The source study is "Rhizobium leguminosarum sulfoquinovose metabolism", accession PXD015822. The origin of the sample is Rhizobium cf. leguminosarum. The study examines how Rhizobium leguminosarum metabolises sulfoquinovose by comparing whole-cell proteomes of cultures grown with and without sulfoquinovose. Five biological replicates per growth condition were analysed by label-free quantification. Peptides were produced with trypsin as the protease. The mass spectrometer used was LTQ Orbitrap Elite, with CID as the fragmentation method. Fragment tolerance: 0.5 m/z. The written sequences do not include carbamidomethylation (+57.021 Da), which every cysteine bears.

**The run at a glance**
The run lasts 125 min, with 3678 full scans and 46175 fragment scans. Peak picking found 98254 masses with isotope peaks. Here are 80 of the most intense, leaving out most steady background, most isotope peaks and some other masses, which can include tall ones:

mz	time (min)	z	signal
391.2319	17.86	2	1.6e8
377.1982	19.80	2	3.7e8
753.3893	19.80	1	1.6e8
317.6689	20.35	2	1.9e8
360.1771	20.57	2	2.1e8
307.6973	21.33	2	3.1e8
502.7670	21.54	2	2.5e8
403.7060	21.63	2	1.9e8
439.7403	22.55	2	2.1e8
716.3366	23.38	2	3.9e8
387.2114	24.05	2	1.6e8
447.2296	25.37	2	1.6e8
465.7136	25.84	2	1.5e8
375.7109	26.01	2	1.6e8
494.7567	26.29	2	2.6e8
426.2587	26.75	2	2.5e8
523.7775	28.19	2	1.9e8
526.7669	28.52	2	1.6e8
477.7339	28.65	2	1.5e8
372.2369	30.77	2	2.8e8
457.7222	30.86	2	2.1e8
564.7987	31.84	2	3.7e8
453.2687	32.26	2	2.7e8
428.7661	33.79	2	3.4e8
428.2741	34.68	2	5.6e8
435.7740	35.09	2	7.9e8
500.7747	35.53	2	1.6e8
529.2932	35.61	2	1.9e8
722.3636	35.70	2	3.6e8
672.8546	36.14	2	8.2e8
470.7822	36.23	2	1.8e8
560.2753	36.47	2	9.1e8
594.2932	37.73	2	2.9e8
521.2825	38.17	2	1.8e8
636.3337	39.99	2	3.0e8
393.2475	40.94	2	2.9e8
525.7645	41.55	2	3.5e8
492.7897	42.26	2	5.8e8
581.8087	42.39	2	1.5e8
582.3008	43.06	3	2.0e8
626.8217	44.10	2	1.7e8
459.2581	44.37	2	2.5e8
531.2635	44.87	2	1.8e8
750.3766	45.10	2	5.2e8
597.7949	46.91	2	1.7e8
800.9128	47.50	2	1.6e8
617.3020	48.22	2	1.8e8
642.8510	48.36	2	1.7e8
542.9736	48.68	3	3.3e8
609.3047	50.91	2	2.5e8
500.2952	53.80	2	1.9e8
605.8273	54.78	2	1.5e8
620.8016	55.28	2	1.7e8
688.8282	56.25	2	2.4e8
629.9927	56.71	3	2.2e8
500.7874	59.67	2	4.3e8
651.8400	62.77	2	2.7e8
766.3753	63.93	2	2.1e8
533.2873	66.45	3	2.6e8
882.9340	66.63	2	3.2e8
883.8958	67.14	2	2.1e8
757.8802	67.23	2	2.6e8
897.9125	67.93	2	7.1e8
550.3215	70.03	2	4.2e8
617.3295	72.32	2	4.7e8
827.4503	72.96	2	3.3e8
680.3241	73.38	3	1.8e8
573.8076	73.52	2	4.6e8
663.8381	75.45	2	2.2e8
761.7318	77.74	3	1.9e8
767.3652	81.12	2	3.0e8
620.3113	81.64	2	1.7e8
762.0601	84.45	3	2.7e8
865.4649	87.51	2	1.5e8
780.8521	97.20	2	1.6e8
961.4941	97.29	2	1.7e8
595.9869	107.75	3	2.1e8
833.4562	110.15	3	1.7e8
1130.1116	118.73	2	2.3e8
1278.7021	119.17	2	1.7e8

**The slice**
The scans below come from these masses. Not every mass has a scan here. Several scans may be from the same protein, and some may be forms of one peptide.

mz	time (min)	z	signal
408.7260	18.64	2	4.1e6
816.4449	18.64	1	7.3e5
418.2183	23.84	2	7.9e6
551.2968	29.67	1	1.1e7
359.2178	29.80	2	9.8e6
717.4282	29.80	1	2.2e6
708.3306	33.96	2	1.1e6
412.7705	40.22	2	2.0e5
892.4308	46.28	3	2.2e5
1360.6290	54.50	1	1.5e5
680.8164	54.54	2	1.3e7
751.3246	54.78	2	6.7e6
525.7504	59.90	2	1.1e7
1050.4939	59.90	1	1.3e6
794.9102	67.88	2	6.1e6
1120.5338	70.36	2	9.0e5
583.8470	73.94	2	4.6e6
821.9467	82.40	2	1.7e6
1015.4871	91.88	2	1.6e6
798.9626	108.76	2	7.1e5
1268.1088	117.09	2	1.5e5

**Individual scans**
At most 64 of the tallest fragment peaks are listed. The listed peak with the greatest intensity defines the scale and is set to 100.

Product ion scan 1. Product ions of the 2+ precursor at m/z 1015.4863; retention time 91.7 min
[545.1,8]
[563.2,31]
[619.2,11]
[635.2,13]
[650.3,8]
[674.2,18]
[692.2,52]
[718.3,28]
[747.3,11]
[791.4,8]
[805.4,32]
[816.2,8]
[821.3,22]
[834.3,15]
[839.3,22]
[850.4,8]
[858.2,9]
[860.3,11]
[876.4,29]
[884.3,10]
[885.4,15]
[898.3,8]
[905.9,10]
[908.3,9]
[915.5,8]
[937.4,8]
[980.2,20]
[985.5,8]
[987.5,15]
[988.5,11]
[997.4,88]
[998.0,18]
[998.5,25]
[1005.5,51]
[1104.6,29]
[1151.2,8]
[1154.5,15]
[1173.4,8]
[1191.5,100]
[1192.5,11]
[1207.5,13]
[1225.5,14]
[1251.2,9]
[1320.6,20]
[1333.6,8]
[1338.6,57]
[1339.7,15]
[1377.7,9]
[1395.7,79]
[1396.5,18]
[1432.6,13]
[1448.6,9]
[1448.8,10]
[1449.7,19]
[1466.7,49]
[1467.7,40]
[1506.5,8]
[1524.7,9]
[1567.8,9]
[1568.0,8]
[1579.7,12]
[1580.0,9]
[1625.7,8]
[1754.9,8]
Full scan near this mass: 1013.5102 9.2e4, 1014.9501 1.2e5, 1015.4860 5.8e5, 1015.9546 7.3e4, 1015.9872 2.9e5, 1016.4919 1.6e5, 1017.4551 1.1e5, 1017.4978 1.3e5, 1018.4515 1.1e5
Interpretation: TDAYLAGFSVEALEGTETR
Probability correct: 99%
Alternatives: none
Protein: DUF1993 domain-containing protein (HLI17_05540, A0A7Y2R1R4, Rhizobium laguerreae)
Explained peaks: 563.2 = y5 | 805.4 = y7 +LE | 876.4 = y8 +A | 1005.5 = y9 +E | 1104.6 = y10 +V | 1191.5 = y11 +S | 1338.6 = y12 +F | 1395.7 = y13 +G | 1466.7 = y14 +A | 1579.7 = y15 +L | 635.2 = b6 | 839.3 = b8 +GF | 1154.5 = b11 +SVE | 1225.5 = b12 +A | 1524.7 = b15 +LEG | 1625.7 = b16 +T | 1754.9 = b17 +E | 987.5 = y9-H2O | 1448.6 = y14-H2O | 821.3 = b8-H2O | 908.3 = b9-H2O | 1207.5 = b12-H2O | 1506.5 = b15-H2O | 674.2 = b7-H2O or y6-H2O | 692.2 = y6 or b7 | 1320.6 = b13-H2O or y12-H2O | 1449.7 = b14-H2O or y14-NH3 | 988.5 = y9-H2O isotope | 1192.5 = y11 isotope | 1339.7 = y12 isotope

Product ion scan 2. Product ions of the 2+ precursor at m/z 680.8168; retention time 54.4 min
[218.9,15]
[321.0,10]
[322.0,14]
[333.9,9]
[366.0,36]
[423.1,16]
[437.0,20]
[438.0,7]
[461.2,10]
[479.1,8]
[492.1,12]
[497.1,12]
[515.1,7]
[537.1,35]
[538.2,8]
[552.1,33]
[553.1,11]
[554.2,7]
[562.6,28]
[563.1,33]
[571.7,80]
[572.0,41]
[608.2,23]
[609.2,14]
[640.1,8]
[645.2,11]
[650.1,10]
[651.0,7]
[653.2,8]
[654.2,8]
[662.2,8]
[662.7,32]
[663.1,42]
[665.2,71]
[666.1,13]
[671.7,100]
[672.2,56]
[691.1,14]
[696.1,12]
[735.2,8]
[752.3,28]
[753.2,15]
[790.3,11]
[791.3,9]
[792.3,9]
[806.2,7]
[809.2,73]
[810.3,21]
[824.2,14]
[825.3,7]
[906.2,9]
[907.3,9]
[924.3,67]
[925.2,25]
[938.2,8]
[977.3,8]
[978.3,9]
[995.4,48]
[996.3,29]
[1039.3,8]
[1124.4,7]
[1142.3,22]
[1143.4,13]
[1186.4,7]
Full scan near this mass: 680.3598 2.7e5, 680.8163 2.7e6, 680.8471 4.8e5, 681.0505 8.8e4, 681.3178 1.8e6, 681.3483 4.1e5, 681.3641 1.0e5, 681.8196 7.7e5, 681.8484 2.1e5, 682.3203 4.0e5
Interpretation: AFFADGSGANTFR
Probability correct: 99%
Alternatives: none
Protein: Aminotransferase class I/II-fold pyridoxal phosphate-dependent enzyme (EHI47_16805, A0A444HYS6, Rhizobium leguminosarum)
Explained peaks: 322.0 = y2 +FR | 423.1 = y3 +T | 537.1 = y4 +N | 608.2 = y5 +A | 665.2 = y6 +G | 752.3 = y7 +S | 809.2 = y8 +G | 924.3 = y9 +D | 995.4 = y10 +A | 1142.3 = y11 +F | 571.7 = y11(2+) | 645.2 = y12(2+) +F | 218.9 = b2 +AF | 366.0 = b3 +F | 437.0 = b4 +A | 552.1 = b5 +D | 609.2 = b6 +G | 696.1 = b7 +S | 753.2 = b8 +G | 824.2 = b9 +A | 938.2 = b10 +N | 1039.3 = b11 +T | 1186.4 = b12 +F | 906.2 = y9-H2O | 977.3 = y10-H2O | 978.3 = y10-NH3 | 1124.4 = y11-H2O | 806.2 = b9-H2O | 671.7 = prec-H2O(2+) | 438.0 = b4 isotope | 538.2 = y4 isotope | 553.1 = b5 isotope | 666.1 = y6 isotope | 810.3 = y8 isotope | 825.3 = b9 isotope | 925.2 = y9 isotope | 996.3 = y10 isotope | 1143.4 = y11 isotope

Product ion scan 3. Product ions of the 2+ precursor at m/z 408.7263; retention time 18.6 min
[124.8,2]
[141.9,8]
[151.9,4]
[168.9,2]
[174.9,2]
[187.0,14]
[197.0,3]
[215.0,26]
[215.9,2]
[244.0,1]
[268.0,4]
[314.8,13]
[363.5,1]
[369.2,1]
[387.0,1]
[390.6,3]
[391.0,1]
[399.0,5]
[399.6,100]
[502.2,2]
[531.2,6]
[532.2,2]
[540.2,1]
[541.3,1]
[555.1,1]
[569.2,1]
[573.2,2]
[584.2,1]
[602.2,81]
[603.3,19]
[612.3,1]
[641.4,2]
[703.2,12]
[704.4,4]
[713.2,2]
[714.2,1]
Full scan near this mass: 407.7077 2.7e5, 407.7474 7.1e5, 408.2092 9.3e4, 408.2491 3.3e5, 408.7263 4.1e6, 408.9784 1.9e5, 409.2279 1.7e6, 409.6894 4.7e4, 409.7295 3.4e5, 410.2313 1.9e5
Interpretation: LTATDAPK
Probability correct: 99%
Alternatives: none
Protein: DUF1993 domain-containing protein (HLI17_05540, A0A7Y2R1R4, Rhizobium laguerreae)
Explained peaks: 531.2 = y5 | 602.2 = y6 +A | 703.2 = y7 +T | 215.0 = b2 +LT | 502.2 = b5 +ATD | 573.2 = b6 +A | 197.0 = b2-H2O | 268.0 = b3-H2O | 187.0 = a2 | 399.6 = prec-H2O(2+) | 532.2 = y5 isotope | 603.3 = y6 isotope | 704.4 = y7 isotope

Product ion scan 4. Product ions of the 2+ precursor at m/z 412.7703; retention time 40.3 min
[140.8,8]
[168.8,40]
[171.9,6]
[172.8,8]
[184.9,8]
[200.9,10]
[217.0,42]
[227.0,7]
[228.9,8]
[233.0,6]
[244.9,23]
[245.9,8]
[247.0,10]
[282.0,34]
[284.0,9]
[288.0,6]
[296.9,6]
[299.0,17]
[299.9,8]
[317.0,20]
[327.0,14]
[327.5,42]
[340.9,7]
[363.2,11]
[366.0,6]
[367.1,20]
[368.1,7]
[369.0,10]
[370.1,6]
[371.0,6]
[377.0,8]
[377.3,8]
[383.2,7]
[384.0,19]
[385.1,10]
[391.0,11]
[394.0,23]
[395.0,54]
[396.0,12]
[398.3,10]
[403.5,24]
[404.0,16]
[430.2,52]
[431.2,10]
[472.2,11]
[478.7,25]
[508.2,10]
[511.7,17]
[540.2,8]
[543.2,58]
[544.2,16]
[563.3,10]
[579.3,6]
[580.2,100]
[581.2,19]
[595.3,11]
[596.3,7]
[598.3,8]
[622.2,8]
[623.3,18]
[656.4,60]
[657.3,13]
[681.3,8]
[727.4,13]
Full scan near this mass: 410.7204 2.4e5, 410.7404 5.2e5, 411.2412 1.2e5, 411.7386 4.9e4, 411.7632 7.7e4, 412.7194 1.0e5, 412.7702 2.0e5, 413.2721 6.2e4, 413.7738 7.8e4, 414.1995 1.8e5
Interpretation: PAILIAAR
Probability correct: 99%
Alternatives: none
Protein: DUF1993 domain-containing protein (HLI17_05540, A0A7Y2R1R4, Rhizobium laguerreae)
Explained peaks: 317.0 = y3 +AAR | 430.2 = y4 +I | 543.2 = y5 +L | 656.4 = y6 +I | 727.4 = y7 +A | 168.8 = b2 +PA | 282.0 = b3 +I | 395.0 = b4 +L | 508.2 = b5 +I | 579.3 = b6 +A | 299.0 = y3-H2O | 377.0 = b4-H2O | 396.0 = b4 isotope | 431.2 = y4 isotope | 544.2 = y5 isotope | 657.3 = y6 isotope

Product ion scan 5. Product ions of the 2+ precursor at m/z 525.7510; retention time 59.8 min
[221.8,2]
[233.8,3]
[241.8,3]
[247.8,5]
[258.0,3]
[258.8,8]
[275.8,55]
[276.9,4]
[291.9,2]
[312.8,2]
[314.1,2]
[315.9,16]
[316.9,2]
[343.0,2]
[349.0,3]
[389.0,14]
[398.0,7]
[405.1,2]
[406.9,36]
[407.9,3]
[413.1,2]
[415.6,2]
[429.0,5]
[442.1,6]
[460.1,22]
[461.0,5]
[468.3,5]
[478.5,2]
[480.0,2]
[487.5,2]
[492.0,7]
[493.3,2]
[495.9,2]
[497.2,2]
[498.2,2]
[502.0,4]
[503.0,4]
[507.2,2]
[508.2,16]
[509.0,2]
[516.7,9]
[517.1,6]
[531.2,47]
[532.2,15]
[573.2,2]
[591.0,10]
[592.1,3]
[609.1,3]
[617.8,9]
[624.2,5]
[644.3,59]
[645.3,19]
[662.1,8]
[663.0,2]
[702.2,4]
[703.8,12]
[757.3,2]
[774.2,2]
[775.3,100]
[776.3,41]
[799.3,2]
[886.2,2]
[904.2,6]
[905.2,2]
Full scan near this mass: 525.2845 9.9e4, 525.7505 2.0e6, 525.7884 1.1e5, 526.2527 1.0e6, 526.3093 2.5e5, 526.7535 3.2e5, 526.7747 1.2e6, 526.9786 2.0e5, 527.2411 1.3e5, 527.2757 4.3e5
Interpretation: DCMLAALEK
Probability correct: 99%
Alternatives: none
Protein: Aminotransferase class I/II-fold pyridoxal phosphate-dependent enzyme (EHI47_16805, A0A444HYS6, Rhizobium leguminosarum)
Explained peaks: 460.1 = y4 | 531.2 = y5 +A | 644.3 = y6 +L | 775.3 = y7 +M | 275.8 = b2 +DC | 406.9 = b3 +M | 591.0 = b5 +LA | 662.1 = b6 +A | 904.2 = b8 +LE | 442.1 = y4-H2O | 502.0 = b4-H2O | 886.2 = b8-H2O | 247.8 = a2 | 492.0 = a4 | 389.0 = y3 or b3-H2O | 516.7 = prec-H2O(2+) | 407.9 = b3 isotope | 461.0 = y4 isotope | 532.2 = y5 isotope | 592.1 = b5 isotope | 645.3 = y6 isotope | 663.0 = b6 isotope | 776.3 = y7 isotope | 905.2 = b8 isotope

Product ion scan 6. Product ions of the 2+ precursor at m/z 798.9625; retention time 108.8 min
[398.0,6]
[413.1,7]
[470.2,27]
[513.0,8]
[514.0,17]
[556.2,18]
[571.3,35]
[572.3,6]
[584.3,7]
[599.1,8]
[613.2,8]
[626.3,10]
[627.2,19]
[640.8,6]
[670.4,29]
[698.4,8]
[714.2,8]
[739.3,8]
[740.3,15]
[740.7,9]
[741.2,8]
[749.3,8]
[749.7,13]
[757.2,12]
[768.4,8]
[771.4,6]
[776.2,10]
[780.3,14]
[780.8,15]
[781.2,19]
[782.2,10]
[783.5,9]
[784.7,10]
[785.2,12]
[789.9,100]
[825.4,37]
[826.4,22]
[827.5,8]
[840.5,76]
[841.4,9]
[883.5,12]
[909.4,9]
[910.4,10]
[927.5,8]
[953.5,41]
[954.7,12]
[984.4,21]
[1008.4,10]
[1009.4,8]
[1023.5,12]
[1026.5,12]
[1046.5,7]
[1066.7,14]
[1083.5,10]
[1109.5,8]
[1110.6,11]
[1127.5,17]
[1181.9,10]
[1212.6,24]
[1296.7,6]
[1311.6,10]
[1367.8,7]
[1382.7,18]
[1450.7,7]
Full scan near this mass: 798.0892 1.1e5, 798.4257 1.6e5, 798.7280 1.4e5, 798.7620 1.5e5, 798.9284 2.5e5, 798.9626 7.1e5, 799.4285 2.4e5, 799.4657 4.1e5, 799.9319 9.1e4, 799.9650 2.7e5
Interpretation: QTADDILGLVTPILK
Probability correct: 99%
Alternatives: none
Protein: 3-methylmercaptopropionyl-CoA dehydrogenase (A4U53_18325, A0A179BVP4, Rhizobium leguminosarum)
Explained peaks: 470.2 = y4 | 571.3 = y5 +T | 670.4 = y6 +V | 783.5 = y7 +L | 840.5 = y8 +G | 953.5 = y9 +L | 1066.7 = y10 +I | 1296.7 = y12 +DD | 1367.8 = y13 +A | 757.2 = b7 | 927.5 = b9 +GL | 1026.5 = b10 +V | 1127.5 = b11 +T | 398.0 = b4-H2O | 513.0 = b5-H2O | 514.0 = b5-NH3 | 626.3 = b6-H2O | 627.2 = b6-NH3 | 739.3 = b7-H2O | 740.3 = b7-NH3 | 909.4 = b9-H2O | 910.4 = b9-NH3 | 1008.4 = b10-H2O | 1109.5 = b11-H2O | 1110.6 = b11-NH3 | 789.9 = prec-H2O(2+) | 572.3 = y5 isotope | 841.4 = y8 isotope | 954.7 = y9 isotope

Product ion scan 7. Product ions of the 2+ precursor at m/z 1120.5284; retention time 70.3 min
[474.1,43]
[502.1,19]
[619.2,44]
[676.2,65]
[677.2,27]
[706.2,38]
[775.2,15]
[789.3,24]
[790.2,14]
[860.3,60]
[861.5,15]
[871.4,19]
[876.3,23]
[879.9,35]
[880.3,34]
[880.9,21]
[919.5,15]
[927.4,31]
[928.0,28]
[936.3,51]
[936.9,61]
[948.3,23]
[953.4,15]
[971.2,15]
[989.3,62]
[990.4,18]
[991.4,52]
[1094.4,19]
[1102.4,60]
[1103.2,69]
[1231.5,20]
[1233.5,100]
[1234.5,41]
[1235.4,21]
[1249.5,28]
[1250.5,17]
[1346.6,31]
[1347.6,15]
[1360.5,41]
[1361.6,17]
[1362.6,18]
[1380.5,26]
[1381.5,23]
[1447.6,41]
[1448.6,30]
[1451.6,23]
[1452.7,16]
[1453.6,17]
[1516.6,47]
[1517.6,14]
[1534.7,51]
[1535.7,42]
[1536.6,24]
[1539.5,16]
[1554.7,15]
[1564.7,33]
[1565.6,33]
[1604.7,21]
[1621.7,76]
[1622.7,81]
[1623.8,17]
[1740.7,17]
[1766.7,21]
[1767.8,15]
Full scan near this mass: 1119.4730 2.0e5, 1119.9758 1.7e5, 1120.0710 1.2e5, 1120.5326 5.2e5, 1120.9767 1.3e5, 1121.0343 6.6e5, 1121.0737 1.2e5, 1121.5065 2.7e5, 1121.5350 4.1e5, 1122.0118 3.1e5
Interpretation: [-17.0265]-QAADLHSSTINQMAISDVAER
Probability correct: 99%
Alternatives: none
Protein: Aminotransferase class I/II-fold pyridoxal phosphate-dependent enzyme (EHI47_16805, A0A444HYS6, Rhizobium leguminosarum)
Explained peaks: 474.1 = y4 | 676.2 = y6 +SD | 789.3 = y7 +I | 860.3 = y8 +A | 991.4 = y9 +M | 1233.5 = y11 +NQ | 1346.6 = y12 +I | 1447.6 = y13 +T | 1534.7 = y14 +S | 1621.7 = y15 +S | 879.9 = y16(2+) +H | 936.9 = y17(2+) +L | 619.2 = b6 | 706.2 = b7 +S | 1249.5 = b12 | 1380.5 = b13 +M | 1451.6 = b14 +A | 1564.7 = b15 +I | 1766.7 = b17 +SD | 1604.7 = y15-NH3 | 1740.7 = y16-H2O | 775.2 = b8-H2O | 876.3 = b9-H2O | 989.3 = b10-H2O | 1231.5 = b12-H2O | 1362.6 = b13-H2O | 677.2 = y6 isotope | 790.2 = y7 isotope | 861.5 = y8 isotope | 1234.5 = y11 isotope | 1250.5 = b12 isotope | 1347.6 = y12 isotope | 1381.5 = b13 isotope | 1448.6 = y13 isotope | 1452.7 = b14 isotope | 1535.7 = y14 isotope | 1565.6 = b15 isotope | 1622.7 = y15 isotope | 1767.8 = b17 isotope

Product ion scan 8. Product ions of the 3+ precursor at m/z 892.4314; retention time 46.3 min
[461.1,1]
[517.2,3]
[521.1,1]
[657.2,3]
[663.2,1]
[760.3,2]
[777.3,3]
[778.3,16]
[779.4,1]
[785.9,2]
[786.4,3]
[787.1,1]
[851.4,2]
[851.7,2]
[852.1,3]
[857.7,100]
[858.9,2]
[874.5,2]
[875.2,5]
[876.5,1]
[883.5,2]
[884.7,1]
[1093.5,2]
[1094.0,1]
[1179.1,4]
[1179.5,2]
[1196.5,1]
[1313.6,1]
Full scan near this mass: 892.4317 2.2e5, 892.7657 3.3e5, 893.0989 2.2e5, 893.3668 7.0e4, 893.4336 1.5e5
Interpretation: unidentified

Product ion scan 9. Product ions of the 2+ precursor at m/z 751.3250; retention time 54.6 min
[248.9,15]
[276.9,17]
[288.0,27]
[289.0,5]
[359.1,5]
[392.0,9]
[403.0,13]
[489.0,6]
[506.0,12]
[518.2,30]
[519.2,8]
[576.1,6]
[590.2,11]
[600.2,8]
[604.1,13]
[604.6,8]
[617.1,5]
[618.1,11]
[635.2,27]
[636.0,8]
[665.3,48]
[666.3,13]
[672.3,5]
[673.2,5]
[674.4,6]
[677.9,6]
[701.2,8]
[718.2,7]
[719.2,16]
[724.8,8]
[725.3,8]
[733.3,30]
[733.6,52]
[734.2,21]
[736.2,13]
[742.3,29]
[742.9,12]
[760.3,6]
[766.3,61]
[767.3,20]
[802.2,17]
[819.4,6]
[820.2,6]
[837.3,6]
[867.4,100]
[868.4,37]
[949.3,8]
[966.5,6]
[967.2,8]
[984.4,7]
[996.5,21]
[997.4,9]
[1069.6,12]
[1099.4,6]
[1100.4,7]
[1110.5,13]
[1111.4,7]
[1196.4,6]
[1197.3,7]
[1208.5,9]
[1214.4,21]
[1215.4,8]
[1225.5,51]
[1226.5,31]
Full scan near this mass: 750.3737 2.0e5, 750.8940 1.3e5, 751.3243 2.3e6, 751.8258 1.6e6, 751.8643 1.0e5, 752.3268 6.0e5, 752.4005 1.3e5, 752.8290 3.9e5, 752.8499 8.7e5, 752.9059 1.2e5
Interpretation: FEDNETTFDDLR
Probability correct: 99%
Alternatives: none
Protein: DUF1993 domain-containing protein (HLI17_05540, A0A7Y2R1R4, Rhizobium laguerreae)
Explained peaks: 288.0 = y2 +LR | 403.0 = y3 +D | 518.2 = y4 +D | 665.3 = y5 +F | 766.3 = y6 +T | 867.4 = y7 +T | 996.5 = y8 +E | 1110.5 = y9 +N | 1225.5 = y10 +D | 677.9 = y11(2+) +E | 276.9 = b2 +FE | 392.0 = b3 +D | 506.0 = b4 +N | 635.2 = b5 +E | 736.2 = b6 +T | 837.3 = b7 +T | 984.4 = b8 +F | 1099.4 = b9 +D | 1214.4 = b10 +D | 1208.5 = y10-NH3 | 489.0 = b4-NH3 | 617.1 = b5-H2O | 618.1 = b5-NH3 | 718.2 = b6-H2O | 719.2 = b6-NH3 | 819.4 = b7-H2O | 820.2 = b7-NH3 | 966.5 = b8-H2O | 1196.4 = b10-H2O | 1197.3 = b10-NH3 | 248.9 = a2 | 742.3 = prec-H2O(2+) | 519.2 = y4 isotope | 636.0 = b5 isotope | 666.3 = y5 isotope | 767.3 = y6 isotope | 868.4 = y7 isotope | 997.4 = y8 isotope | 1111.4 = y9 isotope | 1215.4 = b10 isotope | 1226.5 = y10 isotope

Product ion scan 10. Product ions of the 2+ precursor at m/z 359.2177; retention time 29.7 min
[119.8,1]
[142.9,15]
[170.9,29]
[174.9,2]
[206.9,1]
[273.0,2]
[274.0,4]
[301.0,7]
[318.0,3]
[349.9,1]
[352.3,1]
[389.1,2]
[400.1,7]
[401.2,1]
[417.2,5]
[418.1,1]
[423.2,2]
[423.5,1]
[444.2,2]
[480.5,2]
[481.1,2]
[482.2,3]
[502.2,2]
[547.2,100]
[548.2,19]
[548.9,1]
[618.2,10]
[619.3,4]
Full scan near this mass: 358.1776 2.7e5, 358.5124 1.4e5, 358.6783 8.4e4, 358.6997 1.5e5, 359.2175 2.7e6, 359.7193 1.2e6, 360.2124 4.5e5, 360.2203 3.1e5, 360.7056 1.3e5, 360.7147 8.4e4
Interpretation: VAFVPGK
Probability correct: 98%
Alternatives: none
Protein: Aminotransferase class I/II-fold pyridoxal phosphate-dependent enzyme (EHI47_16805, A0A444HYS6, Rhizobium leguminosarum)
Explained peaks: 400.1 = y4 | 547.2 = y5 +F | 274.0 = y5(2+) | 618.2 = y6 +A | 170.9 = b2 +VA | 318.0 = b3 +F | 417.2 = b4 +V | 142.9 = a2 | 401.2 = y4 isotope | 418.1 = b4 isotope | 548.2 = y5 isotope | 619.3 = y6 isotope

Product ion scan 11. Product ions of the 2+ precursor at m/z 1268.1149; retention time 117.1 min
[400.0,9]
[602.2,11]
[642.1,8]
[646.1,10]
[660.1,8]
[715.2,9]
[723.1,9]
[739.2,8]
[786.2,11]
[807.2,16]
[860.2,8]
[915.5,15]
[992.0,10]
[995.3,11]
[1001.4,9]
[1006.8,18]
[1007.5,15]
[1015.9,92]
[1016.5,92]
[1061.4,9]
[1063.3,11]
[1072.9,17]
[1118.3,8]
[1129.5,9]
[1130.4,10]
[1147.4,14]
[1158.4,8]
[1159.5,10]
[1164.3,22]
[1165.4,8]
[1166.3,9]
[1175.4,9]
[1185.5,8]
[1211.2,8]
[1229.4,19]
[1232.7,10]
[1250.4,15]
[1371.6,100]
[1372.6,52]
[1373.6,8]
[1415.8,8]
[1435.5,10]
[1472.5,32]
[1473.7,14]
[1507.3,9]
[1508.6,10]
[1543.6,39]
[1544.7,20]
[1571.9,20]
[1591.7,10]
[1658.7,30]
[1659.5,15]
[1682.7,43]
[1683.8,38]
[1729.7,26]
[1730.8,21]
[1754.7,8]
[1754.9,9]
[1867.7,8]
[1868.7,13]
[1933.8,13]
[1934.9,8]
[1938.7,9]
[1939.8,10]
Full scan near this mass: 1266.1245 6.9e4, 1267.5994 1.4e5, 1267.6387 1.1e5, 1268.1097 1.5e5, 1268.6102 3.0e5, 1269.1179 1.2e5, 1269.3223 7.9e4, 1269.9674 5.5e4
Interpretation: YNNLPGFADATPDMIEAILGEAGR
Probability correct: 99%
Alternatives: none
Protein: 3-methylmercaptopropionyl-CoA dehydrogenase (A4U53_18325, A0A179BVP4, Rhizobium leguminosarum)
Explained peaks: 715.2 = y7 | 786.2 = y8 +A | 915.5 = y9 +E | 1159.5 = y11 +MI | 1371.6 = y13 +PD | 1472.5 = y14 +T | 1543.6 = y15 +A | 1658.7 = y16 +D | 1729.7 = y17 +A | 1016.5 = y20(2+) +PGF | 1072.9 = y21(2+) +L | 1129.5 = y22(2+) +N | 1063.3 = b10 | 1164.3 = b11 +T | 642.1 = b6-NH3 | 860.2 = b8-NH3 | 1147.4 = b11-NH3 | 602.2 = y6 or b5 | 1933.8 = y19 or b18 | 1165.4 = b11 isotope | 1372.6 = y13 isotope | 1473.7 = y14 isotope | 1544.7 = y15 isotope | 1730.8 = y17 isotope

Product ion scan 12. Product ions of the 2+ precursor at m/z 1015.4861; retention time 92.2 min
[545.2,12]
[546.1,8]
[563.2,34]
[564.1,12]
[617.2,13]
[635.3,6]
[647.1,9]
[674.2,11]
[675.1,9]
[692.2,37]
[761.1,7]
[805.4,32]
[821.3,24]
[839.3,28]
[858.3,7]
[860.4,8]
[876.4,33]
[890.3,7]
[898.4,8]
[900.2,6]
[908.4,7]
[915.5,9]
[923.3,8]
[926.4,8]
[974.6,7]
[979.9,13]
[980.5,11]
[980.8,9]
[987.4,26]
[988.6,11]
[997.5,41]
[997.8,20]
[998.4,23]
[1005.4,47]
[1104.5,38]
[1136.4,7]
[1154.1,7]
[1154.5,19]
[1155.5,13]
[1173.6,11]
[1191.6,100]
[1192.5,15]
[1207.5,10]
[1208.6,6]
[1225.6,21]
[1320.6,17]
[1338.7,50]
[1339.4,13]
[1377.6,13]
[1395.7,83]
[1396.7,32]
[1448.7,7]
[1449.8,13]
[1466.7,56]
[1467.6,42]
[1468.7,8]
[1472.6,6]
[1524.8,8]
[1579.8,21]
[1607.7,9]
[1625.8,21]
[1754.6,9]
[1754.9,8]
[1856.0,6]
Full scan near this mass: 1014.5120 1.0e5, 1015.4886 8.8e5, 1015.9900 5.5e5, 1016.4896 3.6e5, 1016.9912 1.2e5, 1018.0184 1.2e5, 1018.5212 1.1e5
Same precursor as scan 1. Recurring here: that scan's y8, y9, y10, y11, y12, y13, y14 and y15.
Interpretation: TDAYLAGFSVEALEGTETR
Probability correct: 99%
Alternatives: none
Protein: DUF1993 domain-containing protein (HLI17_05540, A0A7Y2R1R4, Rhizobium laguerreae)
Explained peaks: 563.2 = y5 | 805.4 = y7 +LE | 876.4 = y8 +A | 1005.4 = y9 +E | 1104.5 = y10 +V | 1191.6 = y11 +S | 1338.7 = y12 +F | 1395.7 = y13 +G | 1466.7 = y14 +A | 1579.8 = y15 +L | 635.3 = b6 | 839.3 = b8 +GF | 926.4 = b9 +S | 1154.5 = b11 +VE | 1225.6 = b12 +A | 1524.8 = b15 +LEG | 1625.8 = b16 +T | 1754.9 = b17 +E | 1856.0 = b18 +T | 545.2 = y5-H2O | 858.3 = y8-H2O | 987.4 = y9-H2O | 1173.6 = y11-H2O | 1377.6 = y13-H2O | 1448.7 = y14-H2O | 617.2 = b6-H2O | 821.3 = b8-H2O | 908.4 = b9-H2O | 1136.4 = b11-H2O | 1207.5 = b12-H2O | 1607.7 = b16-H2O | 674.2 = b7-H2O or y6-H2O | 692.2 = y6 or b7 | 898.4 = a9 or y17-H2O(2+) | 1320.6 = b13-H2O or y12-H2O | 564.1 = y5 isotope | 988.6 = y9-H2O isotope | 1155.5 = b11 isotope | 1192.5 = y11 isotope | 1208.6 = b12-H2O isotope | 1396.7 = y13 isotope

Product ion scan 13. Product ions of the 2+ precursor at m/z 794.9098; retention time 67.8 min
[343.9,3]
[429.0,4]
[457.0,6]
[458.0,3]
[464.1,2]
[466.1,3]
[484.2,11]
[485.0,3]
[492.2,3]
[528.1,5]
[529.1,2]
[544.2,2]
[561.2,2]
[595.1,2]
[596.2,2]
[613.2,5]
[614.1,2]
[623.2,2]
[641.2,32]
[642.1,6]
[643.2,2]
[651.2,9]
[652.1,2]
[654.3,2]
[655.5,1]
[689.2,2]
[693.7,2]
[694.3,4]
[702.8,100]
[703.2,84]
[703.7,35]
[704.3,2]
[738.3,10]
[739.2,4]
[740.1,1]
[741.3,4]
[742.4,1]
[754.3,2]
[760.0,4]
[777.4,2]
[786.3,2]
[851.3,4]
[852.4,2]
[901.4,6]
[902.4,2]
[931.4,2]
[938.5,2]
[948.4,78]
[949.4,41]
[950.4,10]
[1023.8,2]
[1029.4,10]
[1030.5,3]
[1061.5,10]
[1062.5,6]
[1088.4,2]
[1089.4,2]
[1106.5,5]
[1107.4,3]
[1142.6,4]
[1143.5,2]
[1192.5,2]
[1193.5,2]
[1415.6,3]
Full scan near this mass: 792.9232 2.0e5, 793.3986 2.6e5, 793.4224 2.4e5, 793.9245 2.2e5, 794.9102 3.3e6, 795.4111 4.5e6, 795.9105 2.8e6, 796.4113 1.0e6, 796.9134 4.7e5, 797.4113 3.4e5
Interpretation: LAPDMLPLSGQYQR
Probability correct: 99%
Alternatives: none
Protein: DUF1993 domain-containing protein (HLI17_05540, A0A7Y2R1R4, Rhizobium laguerreae)
Explained peaks: 466.1 = y3 +YQR | 651.2 = y5 +GQ | 948.4 = y8 +PLS | 1061.5 = y9 +L | 1192.5 = y10 +M | 654.3 = y11(2+) +D | 702.8 = y12(2+) +P | 528.1 = b5 | 641.2 = b6 +L | 938.5 = b9 +PLS | 931.4 = y8-NH3 | 623.2 = b6-H2O | 1106.5 = b11-NH3 | 613.2 = a6 | 738.3 = y6 or b7 | 529.1 = b5 isotope | 642.1 = b6 isotope | 652.1 = y5 isotope | 949.4 = y8 isotope | 1062.5 = y9 isotope | 1107.4 = b11-NH3 isotope

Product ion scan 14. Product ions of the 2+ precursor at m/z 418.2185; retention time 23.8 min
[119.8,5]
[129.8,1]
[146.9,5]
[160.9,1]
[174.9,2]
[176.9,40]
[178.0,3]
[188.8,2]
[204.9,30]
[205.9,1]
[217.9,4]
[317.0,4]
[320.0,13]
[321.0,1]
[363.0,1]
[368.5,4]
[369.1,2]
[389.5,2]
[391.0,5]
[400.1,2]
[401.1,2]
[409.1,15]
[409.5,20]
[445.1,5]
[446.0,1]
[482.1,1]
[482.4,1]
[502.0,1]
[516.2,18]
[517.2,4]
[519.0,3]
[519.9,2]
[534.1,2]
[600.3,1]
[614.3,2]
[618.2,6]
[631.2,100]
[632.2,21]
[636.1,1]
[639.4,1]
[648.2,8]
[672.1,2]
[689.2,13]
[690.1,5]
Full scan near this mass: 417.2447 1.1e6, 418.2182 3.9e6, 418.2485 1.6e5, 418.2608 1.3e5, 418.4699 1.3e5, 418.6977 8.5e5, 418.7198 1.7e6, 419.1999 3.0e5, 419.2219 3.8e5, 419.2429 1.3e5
Interpretation: GFDAQVAK
Probability correct: 99%
Alternatives: none
Protein: Aminotransferase class I/II-fold pyridoxal phosphate-dependent enzyme (EHI47_16805, A0A444HYS6, Rhizobium leguminosarum)
Explained peaks: 146.9 = y1 +K | 217.9 = y2 +A | 317.0 = y3 +V | 445.1 = y4 +Q | 516.2 = y5 +A | 631.2 = y6 +D | 389.5 = y7(2+) +F | 204.9 = b2 +GF | 320.0 = b3 +D | 391.0 = b4 +A | 519.0 = b5 +Q | 618.2 = b6 +V | 689.2 = b7 +A | 672.1 = b7-NH3 | 176.9 = a2 | 409.1 = prec-H2O(2+) | 119.8 = immonium F | 446.0 = y4 isotope | 517.2 = y5 isotope | 632.2 = y6 isotope | 690.1 = b7 isotope

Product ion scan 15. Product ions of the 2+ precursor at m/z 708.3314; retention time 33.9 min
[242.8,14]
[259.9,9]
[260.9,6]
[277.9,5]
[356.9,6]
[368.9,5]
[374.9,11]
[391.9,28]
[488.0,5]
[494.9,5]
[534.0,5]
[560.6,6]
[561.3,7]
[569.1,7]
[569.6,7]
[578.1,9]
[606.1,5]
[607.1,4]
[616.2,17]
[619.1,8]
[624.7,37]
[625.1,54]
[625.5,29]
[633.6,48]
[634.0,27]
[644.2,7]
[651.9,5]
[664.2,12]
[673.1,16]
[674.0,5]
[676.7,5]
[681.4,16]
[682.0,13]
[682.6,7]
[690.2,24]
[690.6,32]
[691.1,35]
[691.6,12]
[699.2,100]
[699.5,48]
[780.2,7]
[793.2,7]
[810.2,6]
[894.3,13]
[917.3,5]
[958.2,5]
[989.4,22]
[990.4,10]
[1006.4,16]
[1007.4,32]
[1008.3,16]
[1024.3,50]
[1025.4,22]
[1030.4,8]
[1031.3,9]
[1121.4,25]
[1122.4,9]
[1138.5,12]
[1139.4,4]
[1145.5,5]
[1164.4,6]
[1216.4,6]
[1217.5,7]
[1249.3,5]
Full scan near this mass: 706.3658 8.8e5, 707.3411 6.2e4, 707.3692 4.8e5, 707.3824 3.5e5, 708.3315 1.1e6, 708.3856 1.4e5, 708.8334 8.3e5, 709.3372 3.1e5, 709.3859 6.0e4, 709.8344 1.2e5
Interpretation: QAADLHSSTINQM
Probability correct: 99%
Alternatives: none
Protein: Aminotransferase class I/II-fold pyridoxal phosphate-dependent enzyme (EHI47_16805, A0A444HYS6, Rhizobium leguminosarum)
Explained peaks: 606.1 = y5 | 780.2 = y7 +SS | 917.3 = y8 +H | 1030.4 = y9 +L | 1145.5 = y10 +D | 1216.4 = y11 +A | 810.2 = b8 | 1024.3 = b10 +TI | 1138.5 = b11 +N | 634.0 = b12(2+) +Q | 894.3 = b9-NH3 | 1006.4 = b10-H2O | 699.2 = prec-H2O(2+) | 1025.4 = b10 isotope | 1139.4 = b11 isotope

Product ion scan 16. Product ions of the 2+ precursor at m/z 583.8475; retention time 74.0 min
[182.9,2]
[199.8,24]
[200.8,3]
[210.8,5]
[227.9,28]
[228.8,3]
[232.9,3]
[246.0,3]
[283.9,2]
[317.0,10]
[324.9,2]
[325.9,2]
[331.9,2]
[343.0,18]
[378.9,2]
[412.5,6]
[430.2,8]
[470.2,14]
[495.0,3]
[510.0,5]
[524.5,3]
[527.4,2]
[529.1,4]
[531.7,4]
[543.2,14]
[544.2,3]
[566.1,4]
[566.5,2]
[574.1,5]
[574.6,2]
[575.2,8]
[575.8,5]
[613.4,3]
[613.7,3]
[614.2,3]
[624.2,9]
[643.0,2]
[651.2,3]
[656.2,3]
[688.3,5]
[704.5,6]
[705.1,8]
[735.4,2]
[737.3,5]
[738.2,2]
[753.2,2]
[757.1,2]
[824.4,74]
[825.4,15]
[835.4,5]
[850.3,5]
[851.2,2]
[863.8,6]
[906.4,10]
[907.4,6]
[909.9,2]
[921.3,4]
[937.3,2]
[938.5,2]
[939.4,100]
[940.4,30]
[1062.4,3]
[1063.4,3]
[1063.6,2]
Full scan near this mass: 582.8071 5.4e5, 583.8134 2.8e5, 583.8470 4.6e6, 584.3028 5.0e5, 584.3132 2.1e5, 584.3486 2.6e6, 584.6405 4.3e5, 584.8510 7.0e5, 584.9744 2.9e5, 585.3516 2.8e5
Against scan 4, this peptide measures about 342.15 Da heavier. Recurring here: that scan's y3, y4, y5 and y6. Moved by the same mass: that scan's b3 to 624.2 (b6 here), b4 to 737.3 (b7 here), b5 to 850.3 (b8 here), b6 to 921.3 (b9 here).
Interpretation: NIDPAILIAAR
Probability correct: 99%
Alternatives: none
Protein: DUF1993 domain-containing protein (HLI17_05540, A0A7Y2R1R4, Rhizobium laguerreae)
Explained peaks: 246.0 = y2 +AR | 317.0 = y3 +A | 430.2 = y4 +I | 543.2 = y5 +L | 656.2 = y6 +I | 824.4 = y8 +PA | 939.4 = y9 +D | 470.2 = y9(2+) | 227.9 = b2 +NI | 343.0 = b3 +D | 624.2 = b6 +PAI | 737.3 = b7 +L | 850.3 = b8 +I | 921.3 = b9 +A | 199.8 = a2 | 544.2 = y5 isotope | 738.2 = b7 isotope | 825.4 = y8 isotope | 851.2 = b8 isotope | 940.4 = y9 isotope

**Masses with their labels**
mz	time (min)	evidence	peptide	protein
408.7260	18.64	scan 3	LTATDAPK	DUF1993 domain-containing protein (A0A7Y2R1R4)
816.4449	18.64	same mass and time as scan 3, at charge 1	LTATDAPK	DUF1993 domain-containing protein (A0A7Y2R1R4)
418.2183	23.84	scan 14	GFDAQVAK	Aminotransferase class I/II-fold pyridoxal phosphate-dependent enzyme (A0A444HYS6)
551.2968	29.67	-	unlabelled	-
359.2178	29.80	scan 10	VAFVPGK	Aminotransferase class I/II-fold pyridoxal phosphate-dependent enzyme (A0A444HYS6)
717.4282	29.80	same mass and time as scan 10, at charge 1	VAFVPGK	Aminotransferase class I/II-fold pyridoxal phosphate-dependent enzyme (A0A444HYS6)
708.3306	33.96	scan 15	QAADLHSSTINQM	Aminotransferase class I/II-fold pyridoxal phosphate-dependent enzyme (A0A444HYS6)
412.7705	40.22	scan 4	PAILIAAR	DUF1993 domain-containing protein (A0A7Y2R1R4)
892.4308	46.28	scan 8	unlabelled	-
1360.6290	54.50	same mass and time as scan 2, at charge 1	AFFADGSGANTFR	Aminotransferase class I/II-fold pyridoxal phosphate-dependent enzyme (A0A444HYS6)
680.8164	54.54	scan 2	AFFADGSGANTFR	Aminotransferase class I/II-fold pyridoxal phosphate-dependent enzyme (A0A444HYS6)
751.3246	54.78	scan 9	FEDNETTFDDLR	DUF1993 domain-containing protein (A0A7Y2R1R4)
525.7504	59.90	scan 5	DCMLAALEK	Aminotransferase class I/II-fold pyridoxal phosphate-dependent enzyme (A0A444HYS6)
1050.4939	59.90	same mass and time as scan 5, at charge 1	DCMLAALEK	Aminotransferase class I/II-fold pyridoxal phosphate-dependent enzyme (A0A444HYS6)
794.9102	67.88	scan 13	LAPDMLPLSGQYQR	DUF1993 domain-containing protein (A0A7Y2R1R4)
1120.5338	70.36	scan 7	[-17.0265]-QAADLHSSTINQMAISDVAER	Aminotransferase class I/II-fold pyridoxal phosphate-dependent enzyme (A0A444HYS6)
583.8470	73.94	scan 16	NIDPAILIAAR	DUF1993 domain-containing protein (A0A7Y2R1R4)
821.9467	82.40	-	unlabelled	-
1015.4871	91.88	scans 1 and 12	TDAYLAGFSVEALEGTETR	DUF1993 domain-containing protein (A0A7Y2R1R4)
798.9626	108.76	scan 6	QTADDILGLVTPILK	3-methylmercaptopropionyl-CoA dehydrogenase (A0A179BVP4)
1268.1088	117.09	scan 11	YNNLPGFADATPDMIEAILGEAGR	3-methylmercaptopropionyl-CoA dehydrogenase (A0A179BVP4)

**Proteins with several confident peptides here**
- Scans 1, 3, 4, 9, 12, 13 and 16: 6 peptides of DUF1993 domain-containing protein (HLI17_05540, A0A7Y2R1R4, Rhizobium laguerreae). These scans cover residues 35-59, 71-90 and 96-114 of its 165 residues.
- Scans 2, 5, 7, 10, 14 and 15: 6 peptides of Aminotransferase class I/II-fold pyridoxal phosphate-dependent enzyme (EHI47_16805, A0A444HYS6, Rhizobium leguminosarum). These scans cover residues 273-301, 311-319 and 359-378 of its 406 residues.
- Scans 6 and 11: 2 peptides of 3-methylmercaptopropionyl-CoA dehydrogenase (A4U53_18325, A0A179BVP4, Rhizobium leguminosarum). These scans cover residues 24-47 and 384-398 of its 598 residues.